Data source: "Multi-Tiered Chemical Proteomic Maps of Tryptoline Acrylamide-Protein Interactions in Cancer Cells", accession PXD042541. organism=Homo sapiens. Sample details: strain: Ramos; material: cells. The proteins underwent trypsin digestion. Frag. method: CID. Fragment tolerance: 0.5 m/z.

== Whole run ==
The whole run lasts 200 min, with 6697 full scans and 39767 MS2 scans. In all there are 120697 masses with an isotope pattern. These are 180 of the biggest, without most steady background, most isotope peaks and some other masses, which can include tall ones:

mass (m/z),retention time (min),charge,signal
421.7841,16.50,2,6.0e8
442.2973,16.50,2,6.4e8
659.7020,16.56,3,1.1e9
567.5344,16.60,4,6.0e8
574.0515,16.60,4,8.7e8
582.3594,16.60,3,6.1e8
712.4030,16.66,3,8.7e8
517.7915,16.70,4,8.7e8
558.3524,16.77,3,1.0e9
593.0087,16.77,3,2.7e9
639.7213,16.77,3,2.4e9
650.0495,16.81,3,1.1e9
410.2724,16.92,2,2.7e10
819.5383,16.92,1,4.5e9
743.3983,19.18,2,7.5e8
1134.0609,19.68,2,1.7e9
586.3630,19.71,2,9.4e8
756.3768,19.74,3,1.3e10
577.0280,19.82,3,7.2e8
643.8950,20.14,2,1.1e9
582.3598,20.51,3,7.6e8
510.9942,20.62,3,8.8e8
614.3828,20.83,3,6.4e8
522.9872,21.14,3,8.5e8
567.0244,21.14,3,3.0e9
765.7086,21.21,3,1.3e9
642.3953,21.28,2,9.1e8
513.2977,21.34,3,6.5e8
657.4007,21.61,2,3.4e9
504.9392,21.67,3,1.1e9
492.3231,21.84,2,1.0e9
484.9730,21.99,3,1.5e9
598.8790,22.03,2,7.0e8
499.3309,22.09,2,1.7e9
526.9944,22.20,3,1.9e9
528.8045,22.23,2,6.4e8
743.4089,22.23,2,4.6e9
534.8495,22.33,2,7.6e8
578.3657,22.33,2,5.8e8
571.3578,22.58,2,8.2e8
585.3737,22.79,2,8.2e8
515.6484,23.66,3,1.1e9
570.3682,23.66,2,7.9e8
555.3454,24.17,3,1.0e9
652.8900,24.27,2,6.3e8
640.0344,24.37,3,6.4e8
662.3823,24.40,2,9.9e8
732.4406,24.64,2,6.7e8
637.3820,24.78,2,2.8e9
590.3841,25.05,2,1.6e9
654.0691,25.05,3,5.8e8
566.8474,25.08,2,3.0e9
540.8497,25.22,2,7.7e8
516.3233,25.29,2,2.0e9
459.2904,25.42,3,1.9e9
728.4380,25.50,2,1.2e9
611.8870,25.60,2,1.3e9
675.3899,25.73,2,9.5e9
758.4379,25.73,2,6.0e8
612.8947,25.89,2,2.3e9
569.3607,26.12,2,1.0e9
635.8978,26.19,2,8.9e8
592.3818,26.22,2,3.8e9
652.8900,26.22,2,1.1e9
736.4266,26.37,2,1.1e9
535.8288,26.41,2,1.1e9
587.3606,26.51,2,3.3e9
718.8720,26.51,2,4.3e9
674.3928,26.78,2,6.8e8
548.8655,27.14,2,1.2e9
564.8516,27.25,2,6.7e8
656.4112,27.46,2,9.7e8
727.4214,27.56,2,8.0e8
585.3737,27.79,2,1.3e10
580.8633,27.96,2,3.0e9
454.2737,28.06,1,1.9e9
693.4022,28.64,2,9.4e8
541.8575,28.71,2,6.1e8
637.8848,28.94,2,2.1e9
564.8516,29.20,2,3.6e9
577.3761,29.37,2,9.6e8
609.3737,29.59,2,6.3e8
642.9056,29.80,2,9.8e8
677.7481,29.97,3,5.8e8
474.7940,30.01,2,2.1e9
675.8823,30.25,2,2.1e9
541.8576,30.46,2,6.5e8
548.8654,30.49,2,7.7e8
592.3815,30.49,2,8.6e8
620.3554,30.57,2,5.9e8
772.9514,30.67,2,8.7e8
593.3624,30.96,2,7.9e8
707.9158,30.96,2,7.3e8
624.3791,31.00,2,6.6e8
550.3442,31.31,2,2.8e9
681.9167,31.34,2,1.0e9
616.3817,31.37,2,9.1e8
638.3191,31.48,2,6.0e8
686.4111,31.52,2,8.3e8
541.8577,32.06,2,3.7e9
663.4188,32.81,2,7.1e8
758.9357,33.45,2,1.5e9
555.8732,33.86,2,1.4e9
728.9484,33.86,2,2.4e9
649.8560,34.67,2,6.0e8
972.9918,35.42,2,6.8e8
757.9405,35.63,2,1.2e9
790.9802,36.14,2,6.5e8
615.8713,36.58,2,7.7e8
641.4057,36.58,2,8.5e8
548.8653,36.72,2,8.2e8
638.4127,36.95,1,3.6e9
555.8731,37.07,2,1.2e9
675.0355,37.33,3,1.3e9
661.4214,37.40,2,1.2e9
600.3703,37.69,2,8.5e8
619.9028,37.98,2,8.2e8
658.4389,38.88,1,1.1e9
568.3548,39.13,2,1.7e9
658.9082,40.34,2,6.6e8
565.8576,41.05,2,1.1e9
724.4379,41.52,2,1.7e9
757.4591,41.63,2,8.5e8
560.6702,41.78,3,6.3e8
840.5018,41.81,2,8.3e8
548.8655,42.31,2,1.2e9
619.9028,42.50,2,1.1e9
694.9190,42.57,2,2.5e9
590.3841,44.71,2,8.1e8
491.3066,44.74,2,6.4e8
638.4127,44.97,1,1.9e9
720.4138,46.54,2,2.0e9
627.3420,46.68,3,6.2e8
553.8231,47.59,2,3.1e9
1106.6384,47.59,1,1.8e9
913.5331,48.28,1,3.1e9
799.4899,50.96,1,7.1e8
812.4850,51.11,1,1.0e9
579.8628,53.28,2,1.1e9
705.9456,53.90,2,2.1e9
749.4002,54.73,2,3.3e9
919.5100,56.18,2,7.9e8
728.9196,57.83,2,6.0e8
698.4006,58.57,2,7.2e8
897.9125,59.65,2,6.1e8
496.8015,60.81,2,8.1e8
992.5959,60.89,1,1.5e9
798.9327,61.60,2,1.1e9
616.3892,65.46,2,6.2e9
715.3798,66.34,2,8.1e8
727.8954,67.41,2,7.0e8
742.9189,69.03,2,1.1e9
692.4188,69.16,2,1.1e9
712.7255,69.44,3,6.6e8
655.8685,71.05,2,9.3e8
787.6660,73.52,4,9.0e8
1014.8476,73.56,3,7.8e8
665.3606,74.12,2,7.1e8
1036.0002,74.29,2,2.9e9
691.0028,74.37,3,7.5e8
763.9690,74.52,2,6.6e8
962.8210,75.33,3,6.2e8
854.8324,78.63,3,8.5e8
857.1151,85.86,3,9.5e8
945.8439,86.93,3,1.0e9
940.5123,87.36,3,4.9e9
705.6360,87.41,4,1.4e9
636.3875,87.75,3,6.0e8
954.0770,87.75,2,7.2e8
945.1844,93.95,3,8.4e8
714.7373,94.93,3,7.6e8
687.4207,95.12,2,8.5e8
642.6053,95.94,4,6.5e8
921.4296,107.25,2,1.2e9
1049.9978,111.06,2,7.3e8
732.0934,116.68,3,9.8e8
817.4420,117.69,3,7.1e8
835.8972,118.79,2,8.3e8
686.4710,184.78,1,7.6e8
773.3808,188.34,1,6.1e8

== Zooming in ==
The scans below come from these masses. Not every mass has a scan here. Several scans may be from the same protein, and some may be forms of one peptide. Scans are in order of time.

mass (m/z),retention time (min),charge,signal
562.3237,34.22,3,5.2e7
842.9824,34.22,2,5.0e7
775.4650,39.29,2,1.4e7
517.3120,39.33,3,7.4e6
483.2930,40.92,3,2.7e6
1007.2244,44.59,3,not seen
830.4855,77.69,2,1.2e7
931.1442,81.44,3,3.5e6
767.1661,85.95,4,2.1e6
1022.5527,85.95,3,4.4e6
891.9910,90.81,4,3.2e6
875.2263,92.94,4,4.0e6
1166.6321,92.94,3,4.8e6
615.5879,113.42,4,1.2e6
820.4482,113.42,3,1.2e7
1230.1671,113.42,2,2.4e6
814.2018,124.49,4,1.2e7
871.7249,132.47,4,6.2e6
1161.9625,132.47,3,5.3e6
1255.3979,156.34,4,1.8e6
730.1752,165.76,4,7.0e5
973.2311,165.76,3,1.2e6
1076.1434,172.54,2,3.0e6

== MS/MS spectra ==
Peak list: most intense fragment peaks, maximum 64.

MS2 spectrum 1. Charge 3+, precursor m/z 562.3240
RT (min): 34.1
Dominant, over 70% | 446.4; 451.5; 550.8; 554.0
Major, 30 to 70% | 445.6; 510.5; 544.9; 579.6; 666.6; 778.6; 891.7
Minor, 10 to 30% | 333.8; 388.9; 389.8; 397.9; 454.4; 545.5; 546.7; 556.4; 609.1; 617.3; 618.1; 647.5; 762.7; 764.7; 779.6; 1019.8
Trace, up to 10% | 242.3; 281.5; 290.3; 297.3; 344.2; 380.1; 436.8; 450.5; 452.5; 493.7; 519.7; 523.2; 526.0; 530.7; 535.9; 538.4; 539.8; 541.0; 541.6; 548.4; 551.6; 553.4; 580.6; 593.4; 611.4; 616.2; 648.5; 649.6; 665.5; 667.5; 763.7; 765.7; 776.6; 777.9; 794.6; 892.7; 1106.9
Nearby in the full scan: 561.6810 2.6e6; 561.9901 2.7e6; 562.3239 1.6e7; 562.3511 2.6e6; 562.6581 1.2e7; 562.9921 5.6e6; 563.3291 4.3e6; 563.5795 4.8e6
Top hit: [TMTpro]-ENVMLQSQK[TMTpro]
Est. probability: 99%
Source protein: ETS-related transcription factor Elf-1 (ELF1, P32519)
Assigned peaks:
451.5  y1+
579.6  y2+
290.3  y2++
666.6  y3+
333.8  y3++
794.6  y4+
397.9  y4++
454.4  y5++
548.4  b2+
647.5  b3+
778.6  b4+
891.7  b5+
446.4  b5++
1019.8  b6+
510.5  b6++
1106.9  b7+
554.0  b7++
649.6  y3-NH3+
776.6  y4-H2O+
388.9  y4-H2O++
445.6  y5-H2O++
609.1  b8-H2O++
556.4  precursor-H2O+++
452.5  y1+ isotope
580.6  y2+ isotope
648.5  b3+ isotope
667.5  y3+ isotope
779.6  b4+ isotope
892.7  b5+ isotope

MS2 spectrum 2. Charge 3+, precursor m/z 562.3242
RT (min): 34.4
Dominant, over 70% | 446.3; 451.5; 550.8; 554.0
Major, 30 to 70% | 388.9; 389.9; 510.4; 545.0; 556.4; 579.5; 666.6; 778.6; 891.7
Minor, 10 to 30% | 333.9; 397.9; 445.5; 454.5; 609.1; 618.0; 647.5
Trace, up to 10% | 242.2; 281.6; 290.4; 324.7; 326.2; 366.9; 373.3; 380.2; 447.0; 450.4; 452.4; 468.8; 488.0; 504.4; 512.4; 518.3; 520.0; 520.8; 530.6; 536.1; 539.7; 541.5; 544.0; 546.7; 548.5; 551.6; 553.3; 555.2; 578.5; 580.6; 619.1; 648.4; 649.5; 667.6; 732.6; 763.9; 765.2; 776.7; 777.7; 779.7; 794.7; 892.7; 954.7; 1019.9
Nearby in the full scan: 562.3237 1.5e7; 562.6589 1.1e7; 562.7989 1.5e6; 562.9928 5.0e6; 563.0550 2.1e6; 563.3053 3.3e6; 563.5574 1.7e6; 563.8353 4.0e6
The same precursor as scan 1 and at about the same time. Recurring here: scan 1's b7++, y1+, y2+, y3+, y3++, y4+, y4++ and y5++.
Top hit: [TMTpro]-ENVMLQSQK[TMTpro]
Est. probability: 99%
Source protein: ETS-related transcription factor Elf-1 (ELF1, P32519)
Assigned peaks:
451.5  y1+
579.5  y2+
666.6  y3+
333.9  y3++
794.7  y4+
397.9  y4++
454.5  y5++
520.0  y6++
548.5  b2+
647.5  b3+
778.6  b4+
389.9  b4++
891.7  b5+
446.3  b5++
1019.9  b6+
510.4  b6++
554.0  b7++
445.5  y5-H2O++
545.0  b7-H2O++
609.1  b8-H2O++
556.4  precursor-H2O+++
452.4  y1+ isotope
580.6  y2+ isotope
648.4  b3+ isotope
667.6  y3+ isotope
779.7  b4+ isotope
892.7  b5+ isotope

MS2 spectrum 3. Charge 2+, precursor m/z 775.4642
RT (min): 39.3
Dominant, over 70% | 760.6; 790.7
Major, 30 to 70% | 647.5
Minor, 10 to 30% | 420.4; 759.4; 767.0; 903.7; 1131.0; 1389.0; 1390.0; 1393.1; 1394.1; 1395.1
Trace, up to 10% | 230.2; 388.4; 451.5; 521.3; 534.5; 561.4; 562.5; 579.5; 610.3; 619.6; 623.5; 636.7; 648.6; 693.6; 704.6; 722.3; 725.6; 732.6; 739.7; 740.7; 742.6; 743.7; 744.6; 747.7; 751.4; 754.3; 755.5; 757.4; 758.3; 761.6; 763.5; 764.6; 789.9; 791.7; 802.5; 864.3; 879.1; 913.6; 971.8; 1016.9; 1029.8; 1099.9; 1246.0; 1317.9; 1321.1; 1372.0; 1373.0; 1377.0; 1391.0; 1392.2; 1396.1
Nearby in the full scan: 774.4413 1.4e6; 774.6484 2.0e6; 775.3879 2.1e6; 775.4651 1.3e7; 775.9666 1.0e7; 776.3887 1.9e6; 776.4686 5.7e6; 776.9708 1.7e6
Top hit: [TMTpro]-DNLLPNQK[TMTpro]
Est. probability: 99%
Source protein: Shugoshin 2 (SGO2, Q562F6)
Assigned peaks:
451.5  y1+
579.5  y2+
693.6  y3+
790.7  y4+
903.7  y5+
1016.9  y6+
1131.0  y7+
420.4  b1+
534.5  b2+
647.5  b3+
760.6  b4+
971.8  b6+
562.5  y2-NH3+
742.6  b4-H2O+
743.7  b4-NH3+
619.6  a3+
732.6  a4+
648.6  b3+ isotope
744.6  b4-NH3+ isotope
761.6  b4+ isotope
791.7  y4+ isotope

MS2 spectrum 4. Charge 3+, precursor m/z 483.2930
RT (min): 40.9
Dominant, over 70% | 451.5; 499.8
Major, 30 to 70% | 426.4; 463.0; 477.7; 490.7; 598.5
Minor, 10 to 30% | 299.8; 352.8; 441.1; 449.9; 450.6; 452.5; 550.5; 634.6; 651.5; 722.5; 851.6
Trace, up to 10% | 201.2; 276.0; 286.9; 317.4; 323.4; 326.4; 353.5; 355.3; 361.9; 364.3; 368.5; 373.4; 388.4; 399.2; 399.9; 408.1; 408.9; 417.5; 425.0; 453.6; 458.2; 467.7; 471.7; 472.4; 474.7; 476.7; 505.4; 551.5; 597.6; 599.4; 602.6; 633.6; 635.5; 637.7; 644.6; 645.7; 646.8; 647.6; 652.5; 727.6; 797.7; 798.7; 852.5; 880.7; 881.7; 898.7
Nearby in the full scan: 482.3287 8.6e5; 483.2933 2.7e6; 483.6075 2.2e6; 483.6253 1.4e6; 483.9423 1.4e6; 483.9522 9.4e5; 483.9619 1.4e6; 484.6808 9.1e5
Top hit: [TMTpro]-SIEYTVK[TMTpro]
Est. probability: 90%
Source protein: Shugoshin 2 (SGO2, Q562F6)
Assigned peaks:
451.5  y1+
550.5  y2+
651.5  y3+
408.1  y4++
472.4  y5++
505.4  b2+
797.7  b4+
898.7  b5+
449.9  b5++
499.8  b6++
441.1  b5-H2O++
490.7  b6-H2O++
364.3  a1+
634.6  b3+ or y3-NH3+
477.7  precursor-H2O+++
452.5  y1+ isotope
551.5  y2+ isotope
652.5  y3+ isotope

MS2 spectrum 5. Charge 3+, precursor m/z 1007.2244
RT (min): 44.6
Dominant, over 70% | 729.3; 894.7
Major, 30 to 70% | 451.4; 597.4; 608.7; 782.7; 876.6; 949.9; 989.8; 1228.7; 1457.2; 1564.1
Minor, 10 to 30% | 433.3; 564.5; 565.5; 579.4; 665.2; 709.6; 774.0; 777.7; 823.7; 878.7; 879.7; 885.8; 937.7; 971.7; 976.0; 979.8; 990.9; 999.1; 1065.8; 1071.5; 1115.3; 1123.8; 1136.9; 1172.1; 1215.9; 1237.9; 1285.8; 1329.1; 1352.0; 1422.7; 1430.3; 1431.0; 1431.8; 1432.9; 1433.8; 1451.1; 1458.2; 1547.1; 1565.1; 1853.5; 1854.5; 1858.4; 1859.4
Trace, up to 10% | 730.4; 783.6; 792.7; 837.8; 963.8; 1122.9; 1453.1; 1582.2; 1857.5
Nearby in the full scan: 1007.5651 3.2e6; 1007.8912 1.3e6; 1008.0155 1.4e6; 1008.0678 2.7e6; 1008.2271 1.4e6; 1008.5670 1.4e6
Top hit: [TMTpro]-K[TMTpro]YVTDIQPSEQNESNINK[TMTpro]
Est. probability: 99%
Source protein: Shugoshin 2 (SGO2, Q562F6)
Assigned peaks:
451.4  y1+
792.7  y4+
879.7  y5+
1122.9  y7+
1564.1  y11+
782.7  y11++
1215.9  b5+
608.7  b5++
1329.1  b6+
665.2  b6++
1457.2  b7+
729.3  b7++
777.7  b8++
885.8  b10++
949.9  b11++
1071.5  b13++
1172.1  b15++
837.8  y12-H2O++
971.7  a3+
1458.2  b7+ isotope
1565.1  y11+ isotope

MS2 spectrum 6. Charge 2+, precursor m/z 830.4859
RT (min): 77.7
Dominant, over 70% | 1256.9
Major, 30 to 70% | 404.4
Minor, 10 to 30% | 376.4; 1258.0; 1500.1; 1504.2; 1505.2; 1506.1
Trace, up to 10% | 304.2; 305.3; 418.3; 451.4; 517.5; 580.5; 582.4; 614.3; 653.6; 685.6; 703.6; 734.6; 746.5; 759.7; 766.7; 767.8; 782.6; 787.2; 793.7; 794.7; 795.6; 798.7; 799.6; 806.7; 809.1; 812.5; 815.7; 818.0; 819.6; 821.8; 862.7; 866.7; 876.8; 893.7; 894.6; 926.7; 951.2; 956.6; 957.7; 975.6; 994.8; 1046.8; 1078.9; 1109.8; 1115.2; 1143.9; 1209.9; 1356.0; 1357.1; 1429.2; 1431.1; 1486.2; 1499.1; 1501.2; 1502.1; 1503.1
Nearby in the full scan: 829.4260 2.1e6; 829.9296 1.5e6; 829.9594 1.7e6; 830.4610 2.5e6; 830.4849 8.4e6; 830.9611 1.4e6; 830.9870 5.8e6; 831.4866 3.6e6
Top hit: [TMTpro]-VPLALQTSIEER
Est. probability: 99%
Source protein: DEP domain-containing protein 1B (DEPDC1B, Q8WUY9)
Assigned peaks:
304.2  y2+
734.6  y6+
862.7  y7+
975.6  y8+
1046.8  y9+
580.5  y10++
1256.9  y11+
404.4  b1+
685.6  b4+
798.7  b5+
926.7  b6+
1357.1  b10+
1486.2  b11+
957.7  y8-H2O+
1209.9  b9-H2O+
376.4  a1+
821.8  precursor-H2O++
1258.0  y11+ isotope

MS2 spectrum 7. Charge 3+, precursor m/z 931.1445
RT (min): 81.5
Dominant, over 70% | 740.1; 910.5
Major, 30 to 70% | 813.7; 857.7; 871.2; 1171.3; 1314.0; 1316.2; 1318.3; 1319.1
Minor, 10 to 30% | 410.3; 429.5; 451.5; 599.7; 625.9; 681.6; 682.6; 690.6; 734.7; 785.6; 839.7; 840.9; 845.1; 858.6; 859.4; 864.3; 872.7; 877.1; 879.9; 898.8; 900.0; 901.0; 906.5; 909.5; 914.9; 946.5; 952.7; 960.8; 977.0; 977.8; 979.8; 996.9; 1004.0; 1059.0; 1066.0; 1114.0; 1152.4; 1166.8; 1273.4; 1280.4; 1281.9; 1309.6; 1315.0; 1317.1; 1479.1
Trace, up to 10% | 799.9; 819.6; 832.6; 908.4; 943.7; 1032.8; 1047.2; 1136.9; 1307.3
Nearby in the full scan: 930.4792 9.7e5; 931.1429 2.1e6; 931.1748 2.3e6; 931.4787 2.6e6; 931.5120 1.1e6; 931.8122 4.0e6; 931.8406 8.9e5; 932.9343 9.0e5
Top hit: [TMTpro]-RDGADGFVQLDPLC[Carbamidomethyl]ASPGAAVGASR
Est. probability: 90%
Source protein: ATPase family gene 2 protein homolog B (AFG2B, Q9BVQ7)
Assigned peaks:
785.6  y9+
943.7  y11+
1314.0  y14+
410.3  b5++
625.9  b9++
682.6  b10++
740.1  b11++
845.1  b13++
960.8  b15++
1004.0  b16++
1152.4  b20++
1309.6  b24++
859.4  b6-NH3+
1315.0  y14+ isotope

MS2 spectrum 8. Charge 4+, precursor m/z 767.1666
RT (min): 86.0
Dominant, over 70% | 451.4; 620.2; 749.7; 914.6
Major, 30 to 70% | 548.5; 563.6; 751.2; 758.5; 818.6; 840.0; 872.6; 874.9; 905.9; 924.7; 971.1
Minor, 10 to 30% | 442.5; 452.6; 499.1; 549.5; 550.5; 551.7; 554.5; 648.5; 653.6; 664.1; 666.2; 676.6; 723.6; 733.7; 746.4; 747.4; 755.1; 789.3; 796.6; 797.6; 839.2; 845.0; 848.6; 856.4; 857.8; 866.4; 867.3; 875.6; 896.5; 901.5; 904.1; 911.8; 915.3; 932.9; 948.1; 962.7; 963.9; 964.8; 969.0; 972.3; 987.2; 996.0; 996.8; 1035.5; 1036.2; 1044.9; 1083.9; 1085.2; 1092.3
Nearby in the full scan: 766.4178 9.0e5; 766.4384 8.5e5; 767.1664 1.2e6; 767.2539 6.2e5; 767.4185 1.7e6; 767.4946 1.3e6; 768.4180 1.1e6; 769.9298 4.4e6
Top hit: [TMTpro]-DNGNLC[Carbamidomethyl]DYDTQNILELK[TMTpro]K[TMTpro]
Est. probability: 99%
Source protein: Shugoshin 2 (SGO2, Q562F6)
Assigned peaks:
451.4  y1+
620.2  y5++
905.9  y10++
987.2  y11++
1044.9  y12++
818.6  b5+
857.8  b12++
914.6  b13++
971.1  b14++
1092.3  b16++
1035.5  b15++ or y12-H2O++
452.6  y1+ isotope

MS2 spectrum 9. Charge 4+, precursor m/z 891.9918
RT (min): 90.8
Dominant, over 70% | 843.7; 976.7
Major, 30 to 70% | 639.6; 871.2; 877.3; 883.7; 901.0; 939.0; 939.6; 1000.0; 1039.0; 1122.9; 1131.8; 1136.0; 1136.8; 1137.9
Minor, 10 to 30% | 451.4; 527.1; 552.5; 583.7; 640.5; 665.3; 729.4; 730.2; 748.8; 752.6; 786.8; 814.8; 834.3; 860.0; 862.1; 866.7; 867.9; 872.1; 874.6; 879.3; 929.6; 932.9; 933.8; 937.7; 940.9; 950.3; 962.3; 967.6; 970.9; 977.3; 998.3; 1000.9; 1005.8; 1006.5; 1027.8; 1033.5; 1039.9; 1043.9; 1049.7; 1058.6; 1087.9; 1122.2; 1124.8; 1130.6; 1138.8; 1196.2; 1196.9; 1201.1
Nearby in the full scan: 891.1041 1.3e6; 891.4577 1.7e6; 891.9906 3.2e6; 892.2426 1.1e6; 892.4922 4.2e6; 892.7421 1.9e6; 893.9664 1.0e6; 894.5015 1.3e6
Top hit: [TMTpro]-DK[TMTpro]VTIYENLDVTNEFHTANLSTK[TMTpro]
Est. probability: 99%
Source protein: Shugoshin 2 (SGO2, Q562F6)
Assigned peaks:
451.4  y1+
552.5  y2+
639.6  y3+
752.6  y4+
866.7  y5+
937.7  y6+
1039.0  y7+
834.3  y12++
883.7  y13++
1201.1  y18++
527.1  b4++
665.3  b6++
786.8  b8++
950.3  b11++
1122.2  b14++
583.7  b5++ or y13-H2O+++
640.5  y3+ isotope
1039.9  y7+ isotope

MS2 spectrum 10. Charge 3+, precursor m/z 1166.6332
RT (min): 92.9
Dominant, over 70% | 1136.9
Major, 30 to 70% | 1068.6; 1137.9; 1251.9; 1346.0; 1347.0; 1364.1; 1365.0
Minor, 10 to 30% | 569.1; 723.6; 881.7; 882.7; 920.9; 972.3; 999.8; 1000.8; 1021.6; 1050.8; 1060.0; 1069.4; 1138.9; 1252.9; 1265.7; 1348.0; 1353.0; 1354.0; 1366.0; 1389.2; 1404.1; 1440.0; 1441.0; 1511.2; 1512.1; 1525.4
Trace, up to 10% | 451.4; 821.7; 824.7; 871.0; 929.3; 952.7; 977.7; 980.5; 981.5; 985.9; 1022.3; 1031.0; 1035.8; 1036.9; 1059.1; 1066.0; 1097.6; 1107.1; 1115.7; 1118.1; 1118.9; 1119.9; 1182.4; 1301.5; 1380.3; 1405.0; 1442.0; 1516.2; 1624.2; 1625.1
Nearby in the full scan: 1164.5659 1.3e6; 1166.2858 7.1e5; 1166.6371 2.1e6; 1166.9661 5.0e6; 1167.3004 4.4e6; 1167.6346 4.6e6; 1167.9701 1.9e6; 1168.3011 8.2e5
Top hit: NQQLHTVTLQTVPLTTVIASTDPSAGTGSQK[TMTpro]
Est. probability: 99%
Source protein: ETS-related transcription factor Elf-1 (ELF1, P32519)
Assigned peaks:
723.6  y4+
824.7  y5+
881.7  y6+
952.7  y7+
1136.9  y9+
569.1  y9++
1251.9  y10+
1353.0  y11+
1440.0  y12+
1511.2  y13+
1624.2  y14+
1118.1  y20++
1389.2  y25++
821.7  b7+
1035.8  b9+
1364.1  b12+
1118.9  y9-H2O+
1346.0  b12-H2O+
1347.0  b12-NH3+
929.3  b17-H2O++
985.9  b18-H2O++
882.7  y6+ isotope
1119.9  y9-H2O+ isotope
1137.9  y9+ isotope
1252.9  y10+ isotope
1348.0  b12-NH3+ isotope
1354.0  y11+ isotope
1365.0  b12+ isotope
1441.0  y12+ isotope
1512.1  y13+ isotope
1625.1  y14+ isotope

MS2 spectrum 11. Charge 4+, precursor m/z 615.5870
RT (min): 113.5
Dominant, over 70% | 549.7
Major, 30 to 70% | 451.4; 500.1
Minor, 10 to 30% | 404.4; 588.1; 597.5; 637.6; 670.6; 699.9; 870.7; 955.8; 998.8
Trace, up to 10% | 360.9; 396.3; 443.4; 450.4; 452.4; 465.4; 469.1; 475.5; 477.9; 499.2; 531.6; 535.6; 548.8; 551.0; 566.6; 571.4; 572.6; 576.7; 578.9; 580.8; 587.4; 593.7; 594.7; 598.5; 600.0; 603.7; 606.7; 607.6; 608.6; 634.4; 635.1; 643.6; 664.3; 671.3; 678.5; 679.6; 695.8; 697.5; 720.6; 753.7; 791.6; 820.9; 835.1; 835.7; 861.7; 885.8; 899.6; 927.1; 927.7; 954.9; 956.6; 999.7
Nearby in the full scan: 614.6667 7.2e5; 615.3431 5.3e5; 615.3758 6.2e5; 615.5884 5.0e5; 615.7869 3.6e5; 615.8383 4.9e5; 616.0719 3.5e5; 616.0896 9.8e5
Top hit: [TMTpro]-DSGNLYDSEIQNVLGVK[TMTpro]
Est. probability: 99%
Source protein: Shugoshin 2 (SGO2, Q562F6)
Assigned peaks:
451.4  y1+
607.6  y3+
720.6  y4+
588.1  y8++
753.7  y11++
835.1  y12++
678.5  b4+
791.6  b5+
396.3  b5++
477.9  b6++
699.9  b10++
870.7  b13++
955.8  b15++
643.6  b9++ or y9-H2O++
452.4  y1+ isotope
608.6  y3+ isotope
679.6  b4+ isotope

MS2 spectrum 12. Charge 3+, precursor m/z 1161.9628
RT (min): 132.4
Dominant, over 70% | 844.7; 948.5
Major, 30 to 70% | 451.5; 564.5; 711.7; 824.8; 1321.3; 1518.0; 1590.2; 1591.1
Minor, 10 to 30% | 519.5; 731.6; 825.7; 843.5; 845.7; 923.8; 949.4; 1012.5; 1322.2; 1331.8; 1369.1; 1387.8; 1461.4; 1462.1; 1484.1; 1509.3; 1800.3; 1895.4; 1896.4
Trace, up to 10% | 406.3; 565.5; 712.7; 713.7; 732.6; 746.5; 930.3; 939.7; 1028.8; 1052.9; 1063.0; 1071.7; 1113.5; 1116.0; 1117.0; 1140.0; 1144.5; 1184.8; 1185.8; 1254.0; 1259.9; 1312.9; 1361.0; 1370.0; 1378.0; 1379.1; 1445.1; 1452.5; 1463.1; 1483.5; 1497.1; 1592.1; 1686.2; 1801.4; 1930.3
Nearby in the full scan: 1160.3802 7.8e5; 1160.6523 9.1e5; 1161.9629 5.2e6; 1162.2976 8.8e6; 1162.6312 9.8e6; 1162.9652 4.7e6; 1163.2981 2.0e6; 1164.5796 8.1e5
Top hit: [TMTpro]-TLPDIPSSGSTTQPLSTQDNSEVLFLK[TMTpro]
Est. probability: 99%
Source protein: Shugoshin 2 (SGO2, Q562F6)
Assigned peaks:
451.5  y1+
564.5  y2+
711.7  y3+
824.8  y4+
923.8  y5+
1052.9  y6+
1140.0  y7+
1254.0  y8+
1497.1  y10+
948.5  y14++
1012.5  y15++
1063.0  y16++
1113.5  y17++
1483.5  y25++
406.3  b1+
519.5  b2+
731.6  b4+
844.7  b5+
1028.8  b7+
1116.0  b8+
1259.9  b10+
1361.0  b11+
1462.1  b12+
1590.2  b13+
1800.3  b15+
1369.1  y9+ or y23-NH3++
565.5  y2+ isotope
712.7  y3+ isotope
732.6  b4+ isotope
825.7  y4+ isotope
845.7  b5+ isotope
1463.1  b12+ isotope
1591.1  b13+ isotope
1801.4  b15+ isotope

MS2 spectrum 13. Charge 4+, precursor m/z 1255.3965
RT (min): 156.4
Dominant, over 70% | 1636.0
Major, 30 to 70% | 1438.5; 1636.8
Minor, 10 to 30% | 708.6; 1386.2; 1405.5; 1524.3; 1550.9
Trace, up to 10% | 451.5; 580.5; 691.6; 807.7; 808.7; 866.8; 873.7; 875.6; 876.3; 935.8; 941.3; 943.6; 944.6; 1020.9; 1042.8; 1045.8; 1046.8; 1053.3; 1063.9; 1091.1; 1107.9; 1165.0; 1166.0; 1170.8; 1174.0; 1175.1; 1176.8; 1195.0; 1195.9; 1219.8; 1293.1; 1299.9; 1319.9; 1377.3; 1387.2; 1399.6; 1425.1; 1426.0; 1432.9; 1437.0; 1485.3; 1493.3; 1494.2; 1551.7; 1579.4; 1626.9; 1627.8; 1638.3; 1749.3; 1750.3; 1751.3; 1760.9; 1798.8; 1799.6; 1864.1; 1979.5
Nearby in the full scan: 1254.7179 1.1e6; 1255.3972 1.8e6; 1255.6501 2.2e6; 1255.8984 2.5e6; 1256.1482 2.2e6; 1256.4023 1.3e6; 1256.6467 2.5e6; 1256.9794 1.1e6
Top hit: [TMTpro]-INNNIFSSPEDDMVVAPVTHVSVTLDGIPEVMETQQVQEK[TMTpro]
Est. probability: 90%
Source protein: ETS-related transcription factor Elf-1 (ELF1, P32519)
Assigned peaks:
451.5  y1+
580.5  y2+
708.6  y3+
807.7  y4+
935.8  y5+
1063.9  y6+
1165.0  y7+
1425.1  y9+
1750.3  y12+
875.6  y12++
873.7  b5+
1020.9  b6+
1107.9  b7+
1195.0  b8+
1293.1  b21++
691.6  y3-NH3+
1045.8  y6-H2O+
1046.8  y6-NH3+
1176.8  b8-H2O+
808.7  y4+ isotope
1166.0  y7+ isotope
1195.9  b8+ isotope
1426.0  y9+ isotope
1751.3  y12+ isotope

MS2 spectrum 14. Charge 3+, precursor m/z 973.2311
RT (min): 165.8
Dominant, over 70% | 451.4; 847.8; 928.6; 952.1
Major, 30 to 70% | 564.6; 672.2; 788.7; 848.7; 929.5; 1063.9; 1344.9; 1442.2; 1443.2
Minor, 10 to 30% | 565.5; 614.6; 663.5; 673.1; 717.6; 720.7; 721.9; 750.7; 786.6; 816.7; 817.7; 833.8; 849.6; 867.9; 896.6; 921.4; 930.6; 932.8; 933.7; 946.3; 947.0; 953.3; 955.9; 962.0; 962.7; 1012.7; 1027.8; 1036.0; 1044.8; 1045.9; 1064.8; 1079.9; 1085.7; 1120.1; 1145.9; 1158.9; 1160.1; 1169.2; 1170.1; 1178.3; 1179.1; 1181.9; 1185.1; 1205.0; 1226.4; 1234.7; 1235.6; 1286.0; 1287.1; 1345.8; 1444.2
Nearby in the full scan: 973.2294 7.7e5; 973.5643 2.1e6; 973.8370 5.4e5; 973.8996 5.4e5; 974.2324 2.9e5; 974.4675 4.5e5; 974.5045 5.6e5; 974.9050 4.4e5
Top hit: [TMTpro]-GELLVLDLQGVGENLTDPSVIK[TMTpro]
Est. probability: 99%
Source protein: Transient receptor potential cation channel subfamily M member 7 (TRPM7, Q96QT4) (or a close relative)
Assigned peaks:
451.4  y1+
564.6  y2+
663.5  y3+
750.7  y4+
847.8  y5+
962.7  y6+
1063.9  y7+
788.7  y12++
717.6  b4+
816.7  b5+
1044.8  b7+
1286.0  b9+
672.2  b10++
721.9  b11++
565.5  y2+ isotope
1064.8  y7+ isotope

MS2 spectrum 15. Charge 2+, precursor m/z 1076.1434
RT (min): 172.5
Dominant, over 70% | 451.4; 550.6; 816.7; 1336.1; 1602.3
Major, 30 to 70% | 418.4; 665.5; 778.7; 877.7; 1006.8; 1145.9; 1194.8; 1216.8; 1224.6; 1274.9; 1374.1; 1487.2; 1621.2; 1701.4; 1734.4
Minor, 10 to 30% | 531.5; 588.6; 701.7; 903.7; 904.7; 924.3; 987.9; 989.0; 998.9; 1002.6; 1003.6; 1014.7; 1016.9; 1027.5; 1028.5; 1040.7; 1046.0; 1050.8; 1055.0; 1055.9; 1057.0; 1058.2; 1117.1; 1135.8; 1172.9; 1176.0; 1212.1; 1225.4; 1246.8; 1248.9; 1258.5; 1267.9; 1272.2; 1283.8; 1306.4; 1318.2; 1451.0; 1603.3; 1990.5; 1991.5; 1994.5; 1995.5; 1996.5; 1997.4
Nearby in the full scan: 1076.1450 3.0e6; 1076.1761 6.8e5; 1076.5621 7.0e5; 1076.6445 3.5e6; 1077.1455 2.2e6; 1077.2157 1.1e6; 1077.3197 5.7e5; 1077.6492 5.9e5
Top hit: [TMTpro]-ILGLDSLEEVLDVK[TMTpro]
Est. probability: 99%
Source protein: DEP domain-containing protein 1B (DEPDC1B, Q8WUY9)
Assigned peaks:
451.4  y1+
550.6  y2+
665.5  y3+
778.7  y4+
877.7  y5+
1006.8  y6+
1135.8  y7+
1248.9  y8+
1336.1  y9+
1451.0  y10+
1621.2  y12+
1734.4  y13+
418.4  b1+
531.5  b2+
588.6  b3+
701.7  b4+
816.7  b5+
903.7  b6+
1016.9  b7+
1145.9  b8+
1274.9  b9+
1374.1  b10+
1487.2  b11+
1602.3  b12+
1701.4  b13+
998.9  b7-H2O+
904.7  b6+ isotope
1603.3  b12+ isotope

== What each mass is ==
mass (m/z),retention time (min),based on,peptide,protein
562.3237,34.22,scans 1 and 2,[TMTpro]-ENVMLQSQK[TMTpro],ELF1
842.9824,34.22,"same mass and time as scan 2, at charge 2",[TMTpro]-ENVMLQSQK[TMTpro],ELF1
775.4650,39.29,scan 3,[TMTpro]-DNLLPNQK[TMTpro],SGO2
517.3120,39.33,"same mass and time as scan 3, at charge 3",[TMTpro]-DNLLPNQK[TMTpro],SGO2
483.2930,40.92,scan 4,[TMTpro]-SIEYTVK[TMTpro],SGO2
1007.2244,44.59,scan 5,[TMTpro]-K[TMTpro]YVTDIQPSEQNESNINK[TMTpro],SGO2
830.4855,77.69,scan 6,[TMTpro]-VPLALQTSIEER,DEPDC1B
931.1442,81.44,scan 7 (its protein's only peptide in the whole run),[TMTpro]-RDGADGFVQLDPLC[Carbamidomethyl]ASPGAAVGASR,AFG2B (rests on one peptide)
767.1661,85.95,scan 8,[TMTpro]-DNGNLC[Carbamidomethyl]DYDTQNILELK[TMTpro]K[TMTpro],SGO2
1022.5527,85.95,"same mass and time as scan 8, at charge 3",[TMTpro]-DNGNLC[Carbamidomethyl]DYDTQNILELK[TMTpro]K[TMTpro],SGO2
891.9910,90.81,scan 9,[TMTpro]-DK[TMTpro]VTIYENLDVTNEFHTANLSTK[TMTpro],SGO2
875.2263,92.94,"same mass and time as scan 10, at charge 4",NQQLHTVTLQTVPLTTVIASTDPSAGTGSQK[TMTpro],ELF1
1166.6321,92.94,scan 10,NQQLHTVTLQTVPLTTVIASTDPSAGTGSQK[TMTpro],ELF1
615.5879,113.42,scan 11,[TMTpro]-DSGNLYDSEIQNVLGVK[TMTpro],SGO2
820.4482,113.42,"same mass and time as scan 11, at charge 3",[TMTpro]-DSGNLYDSEIQNVLGVK[TMTpro],SGO2
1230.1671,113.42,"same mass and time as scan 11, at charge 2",[TMTpro]-DSGNLYDSEIQNVLGVK[TMTpro],SGO2
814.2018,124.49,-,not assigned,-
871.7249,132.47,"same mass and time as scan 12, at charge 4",[TMTpro]-TLPDIPSSGSTTQPLSTQDNSEVLFLK[TMTpro],SGO2
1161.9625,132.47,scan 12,[TMTpro]-TLPDIPSSGSTTQPLSTQDNSEVLFLK[TMTpro],SGO2
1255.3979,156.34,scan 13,[TMTpro]-INNNIFSSPEDDMVVAPVTHVSVTLDGIPEVMETQQVQEK[TMTpro],ELF1
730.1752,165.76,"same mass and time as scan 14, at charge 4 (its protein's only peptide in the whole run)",[TMTpro]-GELLVLDLQGVGENLTDPSVIK[TMTpro],TRPM7 (or a close relative) (rests on one peptide)
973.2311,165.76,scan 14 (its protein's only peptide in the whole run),[TMTpro]-GELLVLDLQGVGENLTDPSVIK[TMTpro],TRPM7 (or a close relative) (rests on one peptide)
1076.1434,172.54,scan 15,[TMTpro]-ILGLDSLEEVLDVK[TMTpro],DEPDC1B

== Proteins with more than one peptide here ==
- Scans 1, 2, 10 and 13: 3 peptides of ETS-related transcription factor Elf-1 (ELF1, P32519). These scans cover residues 120-159, 435-465 and 482-490 of its 619 residues.
- Scans 3, 4, 5, 8, 9, 11 and 12: 7 peptides of Shugoshin 2 (SGO2, Q562F6). These scans cover residues 184-210, 546-576, 594-611, 734-740, 773-789 and 871-888 of its 1265 residues.
- Scans 6 and 15: 2 peptides of DEP domain-containing protein 1B (DEPDC1B, Q8WUY9). These scans cover residues 197-210 and 395-406 of its 529 residues.